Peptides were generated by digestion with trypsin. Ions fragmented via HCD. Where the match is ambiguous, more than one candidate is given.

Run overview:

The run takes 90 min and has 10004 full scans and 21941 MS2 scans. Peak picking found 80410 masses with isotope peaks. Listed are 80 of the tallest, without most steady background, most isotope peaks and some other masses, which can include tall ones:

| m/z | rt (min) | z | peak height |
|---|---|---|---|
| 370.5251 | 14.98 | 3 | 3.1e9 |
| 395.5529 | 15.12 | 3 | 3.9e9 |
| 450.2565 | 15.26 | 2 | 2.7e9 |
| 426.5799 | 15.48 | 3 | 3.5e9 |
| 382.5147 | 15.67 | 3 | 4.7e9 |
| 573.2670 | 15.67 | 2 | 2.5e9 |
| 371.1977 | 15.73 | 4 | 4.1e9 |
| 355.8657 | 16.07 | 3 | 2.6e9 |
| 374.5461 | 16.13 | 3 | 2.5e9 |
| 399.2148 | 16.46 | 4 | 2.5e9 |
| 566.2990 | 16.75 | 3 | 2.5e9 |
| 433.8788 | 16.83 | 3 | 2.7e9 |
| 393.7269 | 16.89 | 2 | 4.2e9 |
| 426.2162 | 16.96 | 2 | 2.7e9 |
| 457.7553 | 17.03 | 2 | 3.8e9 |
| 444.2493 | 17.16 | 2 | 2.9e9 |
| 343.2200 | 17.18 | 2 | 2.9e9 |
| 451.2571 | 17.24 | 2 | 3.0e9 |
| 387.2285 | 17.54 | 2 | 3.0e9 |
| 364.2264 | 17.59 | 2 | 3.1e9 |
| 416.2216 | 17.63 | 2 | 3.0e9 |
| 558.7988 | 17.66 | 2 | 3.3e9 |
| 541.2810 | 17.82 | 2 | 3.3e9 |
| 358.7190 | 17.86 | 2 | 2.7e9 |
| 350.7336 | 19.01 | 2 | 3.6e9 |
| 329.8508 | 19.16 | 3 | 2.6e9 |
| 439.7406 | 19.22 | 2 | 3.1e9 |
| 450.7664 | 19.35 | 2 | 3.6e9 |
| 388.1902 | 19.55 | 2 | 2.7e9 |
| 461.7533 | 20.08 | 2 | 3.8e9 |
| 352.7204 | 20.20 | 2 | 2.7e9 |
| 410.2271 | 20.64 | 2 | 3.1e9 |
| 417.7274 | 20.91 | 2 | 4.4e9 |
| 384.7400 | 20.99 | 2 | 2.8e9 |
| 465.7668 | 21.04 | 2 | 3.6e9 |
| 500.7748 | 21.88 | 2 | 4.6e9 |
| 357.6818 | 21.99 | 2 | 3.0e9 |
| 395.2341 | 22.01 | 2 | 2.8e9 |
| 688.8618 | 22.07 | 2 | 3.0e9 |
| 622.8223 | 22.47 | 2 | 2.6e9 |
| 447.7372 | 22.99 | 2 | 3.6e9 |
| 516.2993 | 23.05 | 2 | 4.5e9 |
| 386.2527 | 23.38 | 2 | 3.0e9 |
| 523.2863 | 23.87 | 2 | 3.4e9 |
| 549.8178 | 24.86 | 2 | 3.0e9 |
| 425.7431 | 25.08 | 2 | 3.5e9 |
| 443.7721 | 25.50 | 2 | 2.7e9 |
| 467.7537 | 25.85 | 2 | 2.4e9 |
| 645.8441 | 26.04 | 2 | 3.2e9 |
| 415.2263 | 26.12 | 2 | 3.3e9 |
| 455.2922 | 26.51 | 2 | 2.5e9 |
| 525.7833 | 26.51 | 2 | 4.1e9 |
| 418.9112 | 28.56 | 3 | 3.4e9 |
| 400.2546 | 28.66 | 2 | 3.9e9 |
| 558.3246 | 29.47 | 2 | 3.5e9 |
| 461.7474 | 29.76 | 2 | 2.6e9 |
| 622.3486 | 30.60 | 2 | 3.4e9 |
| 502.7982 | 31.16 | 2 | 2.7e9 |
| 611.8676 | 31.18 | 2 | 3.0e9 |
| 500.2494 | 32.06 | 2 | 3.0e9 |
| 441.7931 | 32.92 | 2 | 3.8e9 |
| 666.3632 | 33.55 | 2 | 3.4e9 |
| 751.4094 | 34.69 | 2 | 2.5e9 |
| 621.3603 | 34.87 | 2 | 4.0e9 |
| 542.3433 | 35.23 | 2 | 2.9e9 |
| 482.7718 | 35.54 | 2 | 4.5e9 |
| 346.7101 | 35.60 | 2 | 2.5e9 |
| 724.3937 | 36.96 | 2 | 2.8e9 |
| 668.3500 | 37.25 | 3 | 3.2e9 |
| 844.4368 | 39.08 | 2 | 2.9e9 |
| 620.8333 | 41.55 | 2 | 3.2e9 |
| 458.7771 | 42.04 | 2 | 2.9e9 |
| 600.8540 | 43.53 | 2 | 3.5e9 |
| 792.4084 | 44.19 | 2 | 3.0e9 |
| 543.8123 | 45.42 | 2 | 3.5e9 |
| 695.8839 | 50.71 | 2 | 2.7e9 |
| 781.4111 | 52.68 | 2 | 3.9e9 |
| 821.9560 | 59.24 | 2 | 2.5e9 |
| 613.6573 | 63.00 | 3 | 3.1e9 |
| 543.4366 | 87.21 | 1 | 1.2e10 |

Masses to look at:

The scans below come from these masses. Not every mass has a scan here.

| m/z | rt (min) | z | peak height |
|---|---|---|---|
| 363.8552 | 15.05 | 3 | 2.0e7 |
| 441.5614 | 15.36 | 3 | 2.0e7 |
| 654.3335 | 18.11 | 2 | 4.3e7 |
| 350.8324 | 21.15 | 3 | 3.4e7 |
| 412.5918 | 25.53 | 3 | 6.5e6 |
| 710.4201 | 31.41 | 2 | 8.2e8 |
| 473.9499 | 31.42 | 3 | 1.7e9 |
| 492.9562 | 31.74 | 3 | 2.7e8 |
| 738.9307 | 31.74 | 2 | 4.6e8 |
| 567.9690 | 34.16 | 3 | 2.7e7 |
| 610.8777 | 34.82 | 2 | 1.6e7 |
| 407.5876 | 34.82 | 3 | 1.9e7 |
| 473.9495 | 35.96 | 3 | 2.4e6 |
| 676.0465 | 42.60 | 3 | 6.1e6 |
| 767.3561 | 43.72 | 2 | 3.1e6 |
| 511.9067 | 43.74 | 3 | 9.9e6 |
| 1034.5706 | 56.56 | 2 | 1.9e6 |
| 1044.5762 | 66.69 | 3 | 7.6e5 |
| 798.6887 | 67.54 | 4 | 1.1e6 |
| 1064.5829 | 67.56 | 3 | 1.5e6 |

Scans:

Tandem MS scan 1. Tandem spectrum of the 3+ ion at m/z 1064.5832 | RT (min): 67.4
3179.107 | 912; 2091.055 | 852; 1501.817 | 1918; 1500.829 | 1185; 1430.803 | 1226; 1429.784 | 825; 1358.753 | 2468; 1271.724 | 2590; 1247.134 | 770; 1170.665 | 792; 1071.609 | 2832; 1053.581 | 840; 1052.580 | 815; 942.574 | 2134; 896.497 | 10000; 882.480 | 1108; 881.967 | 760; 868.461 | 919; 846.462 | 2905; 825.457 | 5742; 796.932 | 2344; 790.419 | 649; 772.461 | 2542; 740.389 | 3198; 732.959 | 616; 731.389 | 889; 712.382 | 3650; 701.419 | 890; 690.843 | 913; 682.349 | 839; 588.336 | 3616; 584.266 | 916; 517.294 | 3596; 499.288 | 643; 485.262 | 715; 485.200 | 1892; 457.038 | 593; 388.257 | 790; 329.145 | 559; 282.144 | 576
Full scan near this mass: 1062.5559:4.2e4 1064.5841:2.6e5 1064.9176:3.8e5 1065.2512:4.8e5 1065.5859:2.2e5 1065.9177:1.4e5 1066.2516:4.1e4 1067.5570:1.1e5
What each peak is: 388.257: y3; 517.294: y4; 588.336: y5; 701.419: y6; 772.461: y7; 942.574: y8; 1071.609: y9; 1170.665: y10; 1271.724: y11; 1358.753: y12; 1429.784: y13; 1500.829: y14; 712.382: b6; 825.457: b7; 896.497: b8; 690.843: b13 2+; 740.389: b14 2+; 796.932: b15 2+; 846.462: b16 2+; 881.967: b17 2+; 499.288: y4-H2O; 1053.581: y9-H2O; 682.349: b13-NH3 2+; 731.389: b14-H2O 2+; 329.145: int AEQ; 485.200: int PNGSE; 584.266: int PNGSEV
Matches:
1) HIYAQVIAPNGSEVLVAASTVEK(+42.01)AIAEQLK 0.90

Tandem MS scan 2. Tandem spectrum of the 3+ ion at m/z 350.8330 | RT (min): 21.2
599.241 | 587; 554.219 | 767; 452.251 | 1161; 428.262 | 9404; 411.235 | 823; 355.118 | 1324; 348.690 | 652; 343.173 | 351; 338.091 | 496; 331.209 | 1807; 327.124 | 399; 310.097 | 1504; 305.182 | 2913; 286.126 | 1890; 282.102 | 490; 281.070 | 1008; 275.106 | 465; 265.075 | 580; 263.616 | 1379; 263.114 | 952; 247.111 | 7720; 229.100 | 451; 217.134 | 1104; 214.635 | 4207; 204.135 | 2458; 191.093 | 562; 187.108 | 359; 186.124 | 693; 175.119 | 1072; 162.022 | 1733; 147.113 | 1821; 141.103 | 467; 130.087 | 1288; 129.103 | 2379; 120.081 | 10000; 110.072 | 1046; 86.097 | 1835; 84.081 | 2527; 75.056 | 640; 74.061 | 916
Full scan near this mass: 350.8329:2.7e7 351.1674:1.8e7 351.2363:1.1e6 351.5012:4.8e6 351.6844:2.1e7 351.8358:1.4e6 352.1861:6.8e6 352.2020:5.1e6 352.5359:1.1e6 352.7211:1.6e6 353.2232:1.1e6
What each peak is: 147.113: y1; 74.061: y1 2+; 204.135: y2; 305.182: y3; 452.251: y4; 348.690: y6 2+; 355.118: b2; 599.241: b4; 129.103: y1-H2O; 130.087: y1-NH3; 186.124: y2-H2O; 187.108: y2-NH3; 327.124: a2; 84.081: imm(K-NH3); 110.072: imm(H); 120.081: imm(F)
Matches:
1) C(+57.02)H(+57.02)PFFTGK 0.45
2) (+57.02)-C(+57.02)HPFFTGK 0.25
3) other 0.30
Too few site-determining ions to place the modification firmly.

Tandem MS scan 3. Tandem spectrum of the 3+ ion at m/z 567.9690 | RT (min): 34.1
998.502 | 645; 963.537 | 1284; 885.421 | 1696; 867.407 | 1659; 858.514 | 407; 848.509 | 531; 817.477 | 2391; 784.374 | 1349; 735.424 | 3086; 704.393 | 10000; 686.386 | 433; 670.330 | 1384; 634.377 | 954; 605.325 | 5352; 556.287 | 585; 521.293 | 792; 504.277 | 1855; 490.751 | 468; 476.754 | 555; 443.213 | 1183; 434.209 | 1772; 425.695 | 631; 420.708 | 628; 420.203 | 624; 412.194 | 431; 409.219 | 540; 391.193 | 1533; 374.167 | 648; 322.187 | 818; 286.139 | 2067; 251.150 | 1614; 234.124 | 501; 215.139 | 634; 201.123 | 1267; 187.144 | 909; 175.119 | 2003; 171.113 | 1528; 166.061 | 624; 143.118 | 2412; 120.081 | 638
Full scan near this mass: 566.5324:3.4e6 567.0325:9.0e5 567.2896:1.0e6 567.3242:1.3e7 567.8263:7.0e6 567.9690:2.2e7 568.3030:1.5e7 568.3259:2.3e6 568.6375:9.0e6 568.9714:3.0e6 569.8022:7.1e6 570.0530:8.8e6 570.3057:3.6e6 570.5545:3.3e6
What each peak is: 175.119: y1; 391.193: y3; 504.277: y4; 605.325: y5; 704.393: y6; 817.477: y7; 251.150: b2; 322.187: b3; 409.219: b4; 556.287: b5; 670.330: b6; 784.374: b7; 885.421: b8; 443.213: b8 2+; 998.502: b9; 374.167: y3-NH3; 686.386: y6-H2O; 867.407: b8-H2O; 434.209: b8-H2O 2+; 490.751: b9-H2O 2+; 187.144: int TI-CO; 201.123: int VT; 215.139: int TI; 120.081: imm(F)
Matches:
1) IHASFNNTIVTITDR 0.99

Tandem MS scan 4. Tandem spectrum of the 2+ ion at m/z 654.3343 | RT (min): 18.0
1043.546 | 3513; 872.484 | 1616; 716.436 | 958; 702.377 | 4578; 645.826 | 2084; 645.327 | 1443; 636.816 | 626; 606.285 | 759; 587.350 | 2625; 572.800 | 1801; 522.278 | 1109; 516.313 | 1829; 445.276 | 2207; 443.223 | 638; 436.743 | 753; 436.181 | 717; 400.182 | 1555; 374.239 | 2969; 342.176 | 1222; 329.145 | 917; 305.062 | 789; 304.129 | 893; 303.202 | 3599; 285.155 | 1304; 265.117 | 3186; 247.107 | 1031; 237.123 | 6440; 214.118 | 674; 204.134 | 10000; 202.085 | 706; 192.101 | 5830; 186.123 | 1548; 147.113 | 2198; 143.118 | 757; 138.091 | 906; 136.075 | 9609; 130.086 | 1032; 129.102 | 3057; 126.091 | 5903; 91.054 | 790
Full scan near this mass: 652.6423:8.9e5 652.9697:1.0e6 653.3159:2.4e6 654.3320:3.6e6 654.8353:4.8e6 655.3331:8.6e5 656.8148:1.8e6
What each peak is: 147.113: y1; 204.134: y2; 303.202: y3; 374.239: y4; 445.276: y5; 516.313: y6; 587.350: y7; 702.377: y8; 872.484: y9; 436.743: y9 2+; 1043.546: y11; 522.278: y11 2+; 572.800: y12 2+; 265.117: b2; 436.181: b4; 606.285: b5; 129.102: y1-H2O; 130.086: y1-NH3; 186.123: y2-H2O; 247.107: b2-H2O; 304.129: b3-H2O; 237.123: a2; 645.327: precursor-H2O 2+; 214.118: int AAA; 285.155: int NK(+42.01); 329.145: int DAAA; 342.176: int GNK(+42.01); 400.182: int NK(+42.01)D; 443.223: int TGNK(+42.01); 126.091: imm(K(ac)-NH3); 136.075: imm(Y); 143.118: imm(K(ac)); 645.826: precursor-H2O 2+ isotope
Matches:
1) YTGNK(+42.01)DAAAAVGK 0.90

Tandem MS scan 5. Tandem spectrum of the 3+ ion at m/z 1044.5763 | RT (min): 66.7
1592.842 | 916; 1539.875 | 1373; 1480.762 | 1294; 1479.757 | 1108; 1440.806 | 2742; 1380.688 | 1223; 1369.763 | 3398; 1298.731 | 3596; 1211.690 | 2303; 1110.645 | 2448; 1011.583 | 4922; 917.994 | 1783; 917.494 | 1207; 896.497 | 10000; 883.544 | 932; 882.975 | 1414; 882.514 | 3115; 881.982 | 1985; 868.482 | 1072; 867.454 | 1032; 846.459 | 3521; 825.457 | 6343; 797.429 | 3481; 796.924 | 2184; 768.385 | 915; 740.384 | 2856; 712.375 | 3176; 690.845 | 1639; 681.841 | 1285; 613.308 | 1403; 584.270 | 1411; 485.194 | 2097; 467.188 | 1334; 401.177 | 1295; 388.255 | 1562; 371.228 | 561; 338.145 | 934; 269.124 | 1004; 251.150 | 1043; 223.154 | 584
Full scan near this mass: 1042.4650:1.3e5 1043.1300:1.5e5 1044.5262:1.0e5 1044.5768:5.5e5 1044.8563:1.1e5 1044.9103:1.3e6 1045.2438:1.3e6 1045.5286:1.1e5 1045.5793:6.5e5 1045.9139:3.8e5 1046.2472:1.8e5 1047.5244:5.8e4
What each peak is: 388.255: y3; 1011.583: y9; 1110.645: y10; 1211.690: y11; 1298.731: y12; 1369.763: y13; 1440.806: y14; 1539.875: y15; 251.150: b2; 613.308: b5; 712.375: b6; 825.457: b7; 896.497: b8; 1380.688: b13; 690.845: b13 2+; 1479.757: b14; 740.384: b14 2+; 1592.842: b15; 796.924: b15 2+; 846.459: b16 2+; 881.982: b17 2+; 917.494: b18 2+; 371.228: y3-NH3; 681.841: b13-H2O 2+; 223.154: a2; 269.124: int PNG; 584.270: int PNGSEV; 797.429: b15 2+ isotope; 917.994: b18 2+ isotope; 1480.762: b14 isotope
Matches:
1) HIYAQVIAPNGSEVLVAASTVE(-18.01)KAIAEQLK 0.25
2) HIYAQVIAPNGSEVLVAASTVEKAIAE(-18.01)QLK 0.20
3) other 0.55
Too few site-determining ions to place the modification firmly.

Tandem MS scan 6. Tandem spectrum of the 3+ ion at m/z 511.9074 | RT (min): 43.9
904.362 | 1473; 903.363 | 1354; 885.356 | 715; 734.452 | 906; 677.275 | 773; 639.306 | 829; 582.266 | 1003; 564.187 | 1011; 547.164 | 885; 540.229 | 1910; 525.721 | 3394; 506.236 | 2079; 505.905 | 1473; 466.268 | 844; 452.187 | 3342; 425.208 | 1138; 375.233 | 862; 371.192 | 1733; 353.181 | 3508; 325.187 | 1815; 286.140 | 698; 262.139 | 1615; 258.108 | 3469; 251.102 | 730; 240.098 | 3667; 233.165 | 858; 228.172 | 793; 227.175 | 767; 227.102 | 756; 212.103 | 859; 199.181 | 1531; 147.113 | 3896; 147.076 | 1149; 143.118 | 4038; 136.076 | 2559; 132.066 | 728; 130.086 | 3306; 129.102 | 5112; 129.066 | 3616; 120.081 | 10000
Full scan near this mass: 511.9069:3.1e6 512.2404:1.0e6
What each peak is: 147.113: y1; 262.139: y2; 540.229: y4; 903.363: y7; 452.187: y7 2+; 525.721: y8 2+; 582.266: y9 2+; 258.108: b2; 371.192: b3; 129.102: y1-H2O; 130.086: y1-NH3; 885.356: y7-H2O; 240.098: b2-H2O; 353.181: b3-H2O; 466.268: b4-H2O; 505.905: precursor-H2O 3+; 506.236: precursor-NH3 3+; 199.181: int II-CO; 227.175: int II; 120.081: imm(F); 136.076: imm(Y); 904.362: y7 isotope
Matches:
1) EQIIFPEIDYDK with an aluminium ion in place of three protons (+23.958 Da); the site is not settled 0.90

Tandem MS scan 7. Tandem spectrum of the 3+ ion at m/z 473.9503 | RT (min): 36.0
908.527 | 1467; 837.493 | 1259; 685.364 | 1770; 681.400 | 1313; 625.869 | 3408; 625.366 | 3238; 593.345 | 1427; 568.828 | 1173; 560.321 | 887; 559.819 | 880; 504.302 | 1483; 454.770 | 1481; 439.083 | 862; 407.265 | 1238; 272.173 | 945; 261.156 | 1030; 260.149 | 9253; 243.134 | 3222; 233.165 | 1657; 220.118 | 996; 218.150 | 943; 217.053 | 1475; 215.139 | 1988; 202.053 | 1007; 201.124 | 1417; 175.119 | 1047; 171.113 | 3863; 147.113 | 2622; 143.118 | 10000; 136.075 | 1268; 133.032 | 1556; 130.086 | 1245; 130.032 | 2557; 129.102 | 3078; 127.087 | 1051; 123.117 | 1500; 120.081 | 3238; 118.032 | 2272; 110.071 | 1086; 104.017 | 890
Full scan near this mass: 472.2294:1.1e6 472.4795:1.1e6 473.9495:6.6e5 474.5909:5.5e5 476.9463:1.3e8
What each peak is: 147.113: y1; 218.150: y2; 681.400: y6; 837.493: y8; 908.527: y9; 454.770: y9 2+; 504.302: y10 2+; 568.828: y11 2+; 625.366: y12 2+; 171.113: b2; 129.102: y1-H2O; 130.086: y1-NH3; 201.124: y2-NH3; 559.819: y11-H2O 2+; 143.118: a2; 215.139: int LE-CO; 243.134: int LE; 110.071: imm(H); 560.321: y11-H2O 2+ isotope; 625.869: y12 2+ isotope
Matches:
1) AVLEVAGVHNVLAK 0.99

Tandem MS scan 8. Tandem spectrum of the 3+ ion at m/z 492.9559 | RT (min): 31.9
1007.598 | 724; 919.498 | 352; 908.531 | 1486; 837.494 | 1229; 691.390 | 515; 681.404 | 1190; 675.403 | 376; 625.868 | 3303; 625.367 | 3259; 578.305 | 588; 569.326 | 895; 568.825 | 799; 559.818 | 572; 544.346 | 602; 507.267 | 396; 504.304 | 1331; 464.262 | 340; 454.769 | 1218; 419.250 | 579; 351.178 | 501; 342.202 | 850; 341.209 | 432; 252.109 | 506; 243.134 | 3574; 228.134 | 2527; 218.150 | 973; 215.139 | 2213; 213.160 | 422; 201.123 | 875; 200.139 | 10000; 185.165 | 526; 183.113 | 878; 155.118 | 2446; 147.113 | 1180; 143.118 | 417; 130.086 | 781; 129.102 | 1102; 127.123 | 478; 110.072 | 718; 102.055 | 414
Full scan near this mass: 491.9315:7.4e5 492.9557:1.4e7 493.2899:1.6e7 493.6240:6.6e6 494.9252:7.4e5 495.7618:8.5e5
Compared with scan 7, this peptide measures about 57.02 Da heavier. The peaks in common include that scan's y2, y6, y8, y9, y9 2+, y10 2+, y11 2+ and y12 2+. Shifted by that mass: that scan's b2 to 228.134.
What each peak is: 147.113: y1; 218.150: y2; 544.346: y5; 681.404: y6; 341.209: y6 2+; 837.494: y8; 419.250: y8 2+; 908.531: y9; 454.769: y9 2+; 1007.598: y10; 504.304: y10 2+; 568.825: y11 2+; 625.367: y12 2+; 228.134: b2; 569.326: b5; 129.102: y1-H2O; 130.086: y1-NH3; 201.123: y2-NH3; 559.818: y11-H2O 2+; 200.139: a2; 185.165: int VL-CO; 213.160: int VL; 215.139: int LE-CO; 243.134: int LE; 252.109: int HN; 342.202: int VLE; 351.178: int VHN; 464.262: int HNVL; 102.055: imm(E); 110.072: imm(H); 625.868: y12 2+ isotope
Matches:
1) (+57.02)-AVLEVAGVHNVLAK 0.65
2) other 0.35

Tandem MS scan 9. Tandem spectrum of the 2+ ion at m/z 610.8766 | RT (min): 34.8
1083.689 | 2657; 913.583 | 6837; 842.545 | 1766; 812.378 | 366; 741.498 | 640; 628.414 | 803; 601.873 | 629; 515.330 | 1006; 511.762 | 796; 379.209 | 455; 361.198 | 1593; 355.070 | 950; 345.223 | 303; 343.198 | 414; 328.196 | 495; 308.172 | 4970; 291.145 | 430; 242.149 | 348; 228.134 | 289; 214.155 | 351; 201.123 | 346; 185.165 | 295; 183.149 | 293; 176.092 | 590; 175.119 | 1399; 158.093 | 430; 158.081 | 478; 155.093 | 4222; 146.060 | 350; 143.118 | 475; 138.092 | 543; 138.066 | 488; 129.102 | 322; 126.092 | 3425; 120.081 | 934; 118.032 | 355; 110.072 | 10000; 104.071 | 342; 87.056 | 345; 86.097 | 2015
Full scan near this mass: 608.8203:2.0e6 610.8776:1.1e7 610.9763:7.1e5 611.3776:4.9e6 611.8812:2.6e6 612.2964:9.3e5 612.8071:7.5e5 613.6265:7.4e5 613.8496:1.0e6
What each peak is: 175.119: y1; 345.223: y3; 515.330: y5; 628.414: y6; 741.498: y7; 842.545: y8; 913.583: y9; 1083.689: y10; 308.172: b2; 379.209: b3; 158.093: y1-NH3; 328.196: y3-NH3; 291.145: b2-NH3; 361.198: b3-H2O; 601.873: precursor-H2O 2+; 214.155: int K(+42.01)A-CO; 228.134: int GLG; 242.149: int K(+42.01)A; 343.198: int K(+42.01)AT; 86.097: imm(L/I); 110.072: imm(H); 126.092: imm(K(ac)-NH3); 143.118: imm(K(ac))
Matches:
1) HK(+42.01)ATLLGLGLR 0.90

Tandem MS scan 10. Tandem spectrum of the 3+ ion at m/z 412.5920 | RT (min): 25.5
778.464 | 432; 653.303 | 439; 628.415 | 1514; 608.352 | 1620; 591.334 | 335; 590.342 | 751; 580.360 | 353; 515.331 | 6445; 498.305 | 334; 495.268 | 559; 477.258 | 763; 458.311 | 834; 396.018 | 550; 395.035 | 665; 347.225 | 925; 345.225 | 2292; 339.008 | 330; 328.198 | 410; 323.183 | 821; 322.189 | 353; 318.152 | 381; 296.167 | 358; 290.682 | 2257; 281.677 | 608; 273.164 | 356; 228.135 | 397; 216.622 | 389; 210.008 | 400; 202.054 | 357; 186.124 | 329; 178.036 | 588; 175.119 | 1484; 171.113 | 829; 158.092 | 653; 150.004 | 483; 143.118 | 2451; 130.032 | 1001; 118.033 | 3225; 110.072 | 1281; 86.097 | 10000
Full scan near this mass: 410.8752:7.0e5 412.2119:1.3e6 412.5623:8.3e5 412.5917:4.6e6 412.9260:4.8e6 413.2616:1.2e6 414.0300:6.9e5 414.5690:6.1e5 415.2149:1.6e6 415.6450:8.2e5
Against scan 9, the neutral mass is about 15.02 Da heavier. The peaks in common include that scan's y1, y3, y5 and y6. Moved by the same mass: that scan's b2 to 323.183.
What each peak is: 175.119: y1; 345.225: y3; 458.311: y4; 515.331: y5; 628.415: y6; 323.183: b2; 495.268: b4; 608.352: b5; 778.464: b7; 158.092: y1-NH3; 328.198: y3-NH3; 498.305: y5-NH3; 477.258: b4-H2O; 590.342: b5-H2O; 296.167: b5-NH3 2+; 580.360: a5; 143.118: int LG-CO; 171.113: int LG; 228.135: int GLG; 86.097: imm(L/I); 110.072: imm(H)
Matches:
1) (+57.02)-HKATLLGLGLR 0.50
2) H(+57.02)KATLLGLGLR 0.15
3) HK(+57.02)ATLLGLGLR 0.10
4) other 0.25
Too few site-determining ions to place the modification firmly.

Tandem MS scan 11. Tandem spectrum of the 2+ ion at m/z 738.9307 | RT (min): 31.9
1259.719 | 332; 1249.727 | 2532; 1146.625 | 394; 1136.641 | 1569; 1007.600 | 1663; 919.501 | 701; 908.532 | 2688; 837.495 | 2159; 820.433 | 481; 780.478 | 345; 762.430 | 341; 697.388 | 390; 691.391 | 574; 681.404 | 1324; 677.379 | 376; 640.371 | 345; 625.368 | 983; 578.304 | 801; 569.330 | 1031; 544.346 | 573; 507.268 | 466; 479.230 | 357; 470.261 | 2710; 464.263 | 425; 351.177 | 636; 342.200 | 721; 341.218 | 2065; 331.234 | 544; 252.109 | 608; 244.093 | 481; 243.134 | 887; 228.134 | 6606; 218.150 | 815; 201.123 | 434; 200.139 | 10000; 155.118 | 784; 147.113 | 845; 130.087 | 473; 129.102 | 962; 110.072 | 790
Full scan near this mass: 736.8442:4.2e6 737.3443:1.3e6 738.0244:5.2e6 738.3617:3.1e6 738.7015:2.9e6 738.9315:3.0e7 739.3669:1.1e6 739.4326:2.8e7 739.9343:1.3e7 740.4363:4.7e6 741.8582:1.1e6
Compared with scan 7, this peptide measures about 57.02 Da heavier. Recurring here: that scan's y1, y2, y6, y8, y9 and y12 2+. Moved by the same mass: that scan's b2 to 228.134.
What each peak is: 147.113: y1; 218.150: y2; 331.234: y3; 544.346: y5; 681.404: y6; 780.478: y7; 837.495: y8; 908.532: y9; 1007.600: y10; 1136.641: y11; 1249.727: y12; 625.368: y12 2+; 228.134: b2; 341.218: b3; 470.261: b4; 569.330: b5; 640.371: b6; 697.388: b7; 1146.625: b11; 1259.719: b12; 129.102: y1-H2O; 130.087: y1-NH3; 201.123: y2-NH3; 200.139: a2; 243.134: int LE; 252.109: int HN; 342.200: int VLE; 351.177: int VHN; 464.263: int HNVL; 110.072: imm(H)
Matches:
1) (+57.02)-AVLEVAGVHNVLAK 0.70
2) other 0.30

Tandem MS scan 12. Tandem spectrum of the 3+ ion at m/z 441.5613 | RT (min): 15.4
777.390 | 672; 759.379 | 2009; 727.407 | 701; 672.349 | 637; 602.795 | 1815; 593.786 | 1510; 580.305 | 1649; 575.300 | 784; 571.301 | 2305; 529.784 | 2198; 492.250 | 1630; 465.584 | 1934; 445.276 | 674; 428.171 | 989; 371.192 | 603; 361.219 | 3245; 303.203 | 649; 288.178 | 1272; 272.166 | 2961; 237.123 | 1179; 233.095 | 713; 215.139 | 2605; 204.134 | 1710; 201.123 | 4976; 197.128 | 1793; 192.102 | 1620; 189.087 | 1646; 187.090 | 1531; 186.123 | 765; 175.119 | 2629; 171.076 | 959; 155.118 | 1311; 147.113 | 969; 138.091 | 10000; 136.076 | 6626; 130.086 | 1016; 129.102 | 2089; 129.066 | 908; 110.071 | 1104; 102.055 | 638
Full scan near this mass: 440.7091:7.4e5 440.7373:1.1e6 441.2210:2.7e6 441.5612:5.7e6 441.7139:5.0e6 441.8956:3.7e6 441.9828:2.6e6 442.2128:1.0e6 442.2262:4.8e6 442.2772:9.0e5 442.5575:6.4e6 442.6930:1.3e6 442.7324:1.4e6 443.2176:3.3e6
What each peak is: 147.113: y1; 204.134: y2; 303.203: y3; 445.276: y5; 529.784: y11 2+; 580.305: y12 2+; 129.102: y1-H2O; 130.086: y1-NH3; 186.123: y2-H2O; 571.301: y12-H2O 2+; 237.123: a2; 136.076: imm(Y)
Matches:
1) YTGNK(+57.02)DAAAAVGK 0.40
2) YTGNKD(+57.02)AAAAVGK 0.35
3) other 0.25
Too few site-determining ions to place the modification firmly.

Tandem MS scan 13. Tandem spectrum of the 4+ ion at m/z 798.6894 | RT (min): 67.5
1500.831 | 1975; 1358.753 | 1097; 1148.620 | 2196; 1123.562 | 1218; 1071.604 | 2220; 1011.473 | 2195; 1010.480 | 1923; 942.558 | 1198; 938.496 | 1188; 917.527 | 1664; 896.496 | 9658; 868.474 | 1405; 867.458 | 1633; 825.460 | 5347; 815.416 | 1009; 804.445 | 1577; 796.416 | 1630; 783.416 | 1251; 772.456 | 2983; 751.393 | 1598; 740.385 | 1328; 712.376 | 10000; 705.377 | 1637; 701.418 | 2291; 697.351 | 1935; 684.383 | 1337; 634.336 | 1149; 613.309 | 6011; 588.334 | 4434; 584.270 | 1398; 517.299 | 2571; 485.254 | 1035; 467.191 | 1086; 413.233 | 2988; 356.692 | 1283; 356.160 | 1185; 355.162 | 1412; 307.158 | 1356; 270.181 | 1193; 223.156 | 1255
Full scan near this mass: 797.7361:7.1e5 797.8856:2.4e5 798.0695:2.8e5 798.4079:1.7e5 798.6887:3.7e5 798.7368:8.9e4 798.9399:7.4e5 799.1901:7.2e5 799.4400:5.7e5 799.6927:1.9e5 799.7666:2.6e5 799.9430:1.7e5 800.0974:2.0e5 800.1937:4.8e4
What each peak is: 517.299: y4; 588.334: y5; 701.418: y6; 772.456: y7; 942.558: y8; 1071.604: y9; 1358.753: y12; 1500.831: y14; 1148.620: y22 2+; 485.254: b4; 613.309: b5; 307.158: b5 2+; 712.376: b6; 356.692: b6 2+; 825.460: b7; 413.233: b7 2+; 896.496: b8; 740.385: b14 2+; 223.156: a2; 684.383: a6; 584.270: int PNGSEV
Matches:
1) HIYAQVIAPNGSEVLVAASTVEK(+42.01)AIAEQLK 0.40
2) other 0.60

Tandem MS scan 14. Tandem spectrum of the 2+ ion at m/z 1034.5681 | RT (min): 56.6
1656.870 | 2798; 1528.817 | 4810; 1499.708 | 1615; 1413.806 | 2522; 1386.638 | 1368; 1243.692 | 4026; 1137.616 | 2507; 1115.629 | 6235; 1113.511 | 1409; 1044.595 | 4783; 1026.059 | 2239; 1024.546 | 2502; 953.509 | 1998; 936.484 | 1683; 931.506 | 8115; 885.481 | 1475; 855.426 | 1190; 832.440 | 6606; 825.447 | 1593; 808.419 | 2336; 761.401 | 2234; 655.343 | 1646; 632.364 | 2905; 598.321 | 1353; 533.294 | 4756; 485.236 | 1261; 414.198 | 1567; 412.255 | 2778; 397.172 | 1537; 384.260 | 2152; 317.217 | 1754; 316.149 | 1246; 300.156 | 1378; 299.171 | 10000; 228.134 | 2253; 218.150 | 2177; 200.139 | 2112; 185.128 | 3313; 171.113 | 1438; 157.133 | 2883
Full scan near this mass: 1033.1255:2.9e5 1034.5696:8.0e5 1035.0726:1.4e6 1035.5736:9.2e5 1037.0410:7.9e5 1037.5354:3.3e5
What each peak is: 218.150: y2; 317.217: y3; 533.294: y5; 632.364: y6; 761.401: y7; 832.440: y8; 931.506: y9; 1044.595: y10; 1115.629: y11; 1243.692: y12; 1413.806: y13; 1528.817: y14; 1656.870: y15; 885.481: y16 2+; 185.128: b2; 299.171: b3; 412.255: b4; 655.343: b6; 825.447: b7; 953.509: b8; 1024.546: b9; 1137.616: b10; 200.139: y2-H2O; 808.419: b7-NH3; 936.484: b8-NH3; 157.133: a2; 384.260: a4; 1026.059: precursor-NH3 2+; 171.113: int VA; 228.134: int LN; 300.156: int VAE; 316.149: int EVS; 414.198: int QDK(+42.01); 485.236: int DK(+42.01)QA
Matches:
1) ALNLQDK(+42.01)QAIVAEVSEVAK 0.99

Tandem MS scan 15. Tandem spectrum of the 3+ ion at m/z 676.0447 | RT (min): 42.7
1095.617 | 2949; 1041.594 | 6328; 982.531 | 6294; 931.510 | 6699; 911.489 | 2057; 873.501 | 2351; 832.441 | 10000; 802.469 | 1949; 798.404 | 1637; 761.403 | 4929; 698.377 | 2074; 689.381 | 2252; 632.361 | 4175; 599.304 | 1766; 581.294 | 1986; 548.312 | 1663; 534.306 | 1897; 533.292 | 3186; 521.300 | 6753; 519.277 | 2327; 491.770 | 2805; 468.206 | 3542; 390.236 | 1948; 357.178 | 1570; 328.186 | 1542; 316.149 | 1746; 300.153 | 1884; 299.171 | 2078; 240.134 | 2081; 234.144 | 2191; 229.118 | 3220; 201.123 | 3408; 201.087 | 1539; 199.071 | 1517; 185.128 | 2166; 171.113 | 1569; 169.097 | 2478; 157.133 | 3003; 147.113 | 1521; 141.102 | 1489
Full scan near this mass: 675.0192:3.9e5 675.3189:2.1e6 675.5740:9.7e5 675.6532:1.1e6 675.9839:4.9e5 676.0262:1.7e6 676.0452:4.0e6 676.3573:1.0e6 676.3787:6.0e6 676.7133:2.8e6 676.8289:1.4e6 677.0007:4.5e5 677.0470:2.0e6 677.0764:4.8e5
Compared with scan 14, the neutral mass is about 42.01 Da lighter. Shared peaks include scan 14's b2, b3, y5, y6, y7, y8 and y9. Shifted by that mass: that scan's b8 to 911.489, b9 to 982.531, b10 to 1095.617.
What each peak is: 147.113: y1; 533.292: y5; 632.361: y6; 761.403: y7; 832.441: y8; 931.510: y9; 185.128: b2; 299.171: b3; 911.489: b8; 982.531: b9; 491.770: b9 2+; 1095.617: b10; 548.312: b10 2+; 201.123: y2-NH3; 157.133: a2; 171.113: int VA; 201.087: int AE; 229.118: int EV; 300.153: int VAE; 316.149: int EVS; 357.178: int LQD
Matches:
1) ALNLQDKQAIVAEVSEVAK 0.99

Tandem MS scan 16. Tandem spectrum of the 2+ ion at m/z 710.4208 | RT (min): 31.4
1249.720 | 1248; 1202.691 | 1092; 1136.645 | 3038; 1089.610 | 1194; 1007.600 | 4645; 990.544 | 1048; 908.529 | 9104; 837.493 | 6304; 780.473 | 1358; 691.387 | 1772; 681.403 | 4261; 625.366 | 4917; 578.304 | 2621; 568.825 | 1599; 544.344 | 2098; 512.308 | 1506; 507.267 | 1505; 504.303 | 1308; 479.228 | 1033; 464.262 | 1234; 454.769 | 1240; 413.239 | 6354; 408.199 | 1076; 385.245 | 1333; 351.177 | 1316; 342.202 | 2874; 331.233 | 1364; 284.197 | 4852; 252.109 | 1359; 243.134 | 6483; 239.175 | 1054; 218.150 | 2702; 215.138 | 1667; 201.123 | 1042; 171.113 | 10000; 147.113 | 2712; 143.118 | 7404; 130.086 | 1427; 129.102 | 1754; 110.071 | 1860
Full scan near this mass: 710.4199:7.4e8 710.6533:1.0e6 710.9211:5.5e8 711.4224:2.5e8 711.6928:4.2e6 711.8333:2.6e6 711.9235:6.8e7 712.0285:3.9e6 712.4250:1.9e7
Same neutral mass as scan 7, at another charge, but 5 min earlier. Shared peaks include scan 7's y2, y6, y8, y9, y9 2+, y10 2+, y11 2+ and y12 2+.
What each peak is: 147.113: y1; 218.150: y2; 331.233: y3; 544.344: y5; 681.403: y6; 780.473: y7; 837.493: y8; 908.529: y9; 454.769: y9 2+; 1007.600: y10; 504.303: y10 2+; 1136.645: y11; 568.825: y11 2+; 1249.720: y12; 625.366: y12 2+; 171.113: b2; 284.197: b3; 413.239: b4; 512.308: b5; 990.544: b10; 1089.610: b11; 1202.691: b12; 129.102: y1-H2O; 130.086: y1-NH3; 201.123: y2-NH3; 143.118: a2; 385.245: a4; 215.138: int LE-CO; 243.134: int LE; 252.109: int HN; 342.202: int VLE; 351.177: int VHN; 408.199: int GVHN; 464.262: int HNVL; 110.071: imm(H)
Matches:
1) AVLEVAGVHNVLAK 0.99

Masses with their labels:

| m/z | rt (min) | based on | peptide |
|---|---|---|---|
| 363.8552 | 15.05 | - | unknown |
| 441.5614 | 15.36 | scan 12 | YTGNK(+57.02)DAAAAVGK (only a guess) |
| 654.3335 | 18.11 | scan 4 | YTGNK(+42.01)DAAAAVGK |
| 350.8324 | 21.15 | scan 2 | C(+57.02)H(+57.02)PFFTGK (only a guess) |
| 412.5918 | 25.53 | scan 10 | (+57.02)-HKATLLGLGLR (uncertain) |
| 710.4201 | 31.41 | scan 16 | AVLEVAGVHNVLAK |
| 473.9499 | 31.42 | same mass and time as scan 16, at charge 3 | AVLEVAGVHNVLAK |
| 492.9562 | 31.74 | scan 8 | (+57.02)-AVLEVAGVHNVLAK (uncertain) |
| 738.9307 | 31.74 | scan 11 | (+57.02)-AVLEVAGVHNVLAK (uncertain) |
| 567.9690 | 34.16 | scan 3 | IHASFNNTIVTITDR |
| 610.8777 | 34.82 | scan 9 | HK(+42.01)ATLLGLGLR |
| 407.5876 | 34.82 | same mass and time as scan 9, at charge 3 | HK(+42.01)ATLLGLGLR |
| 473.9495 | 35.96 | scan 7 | AVLEVAGVHNVLAK |
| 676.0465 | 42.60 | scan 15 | ALNLQDKQAIVAEVSEVAK |
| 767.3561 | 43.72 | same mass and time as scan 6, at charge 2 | EQIIFPEIDYDK and an aluminium ion in place of three protons (+23.958 Da), position not fixed by the fragments |
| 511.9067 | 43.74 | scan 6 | EQIIFPEIDYDK, carrying an aluminium ion in place of three protons (+23.958 Da) at an undetermined site |
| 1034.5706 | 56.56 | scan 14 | ALNLQDK(+42.01)QAIVAEVSEVAK |
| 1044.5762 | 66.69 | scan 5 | HIYAQVIAPNGSEVLVAASTVE(-18.01)KAIAEQLK (only a guess) |
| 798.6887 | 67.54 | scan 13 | HIYAQVIAPNGSEVLVAASTVEK(+42.01)AIAEQLK (only a guess) |
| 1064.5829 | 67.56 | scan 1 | HIYAQVIAPNGSEVLVAASTVEK(+42.01)AIAEQLK |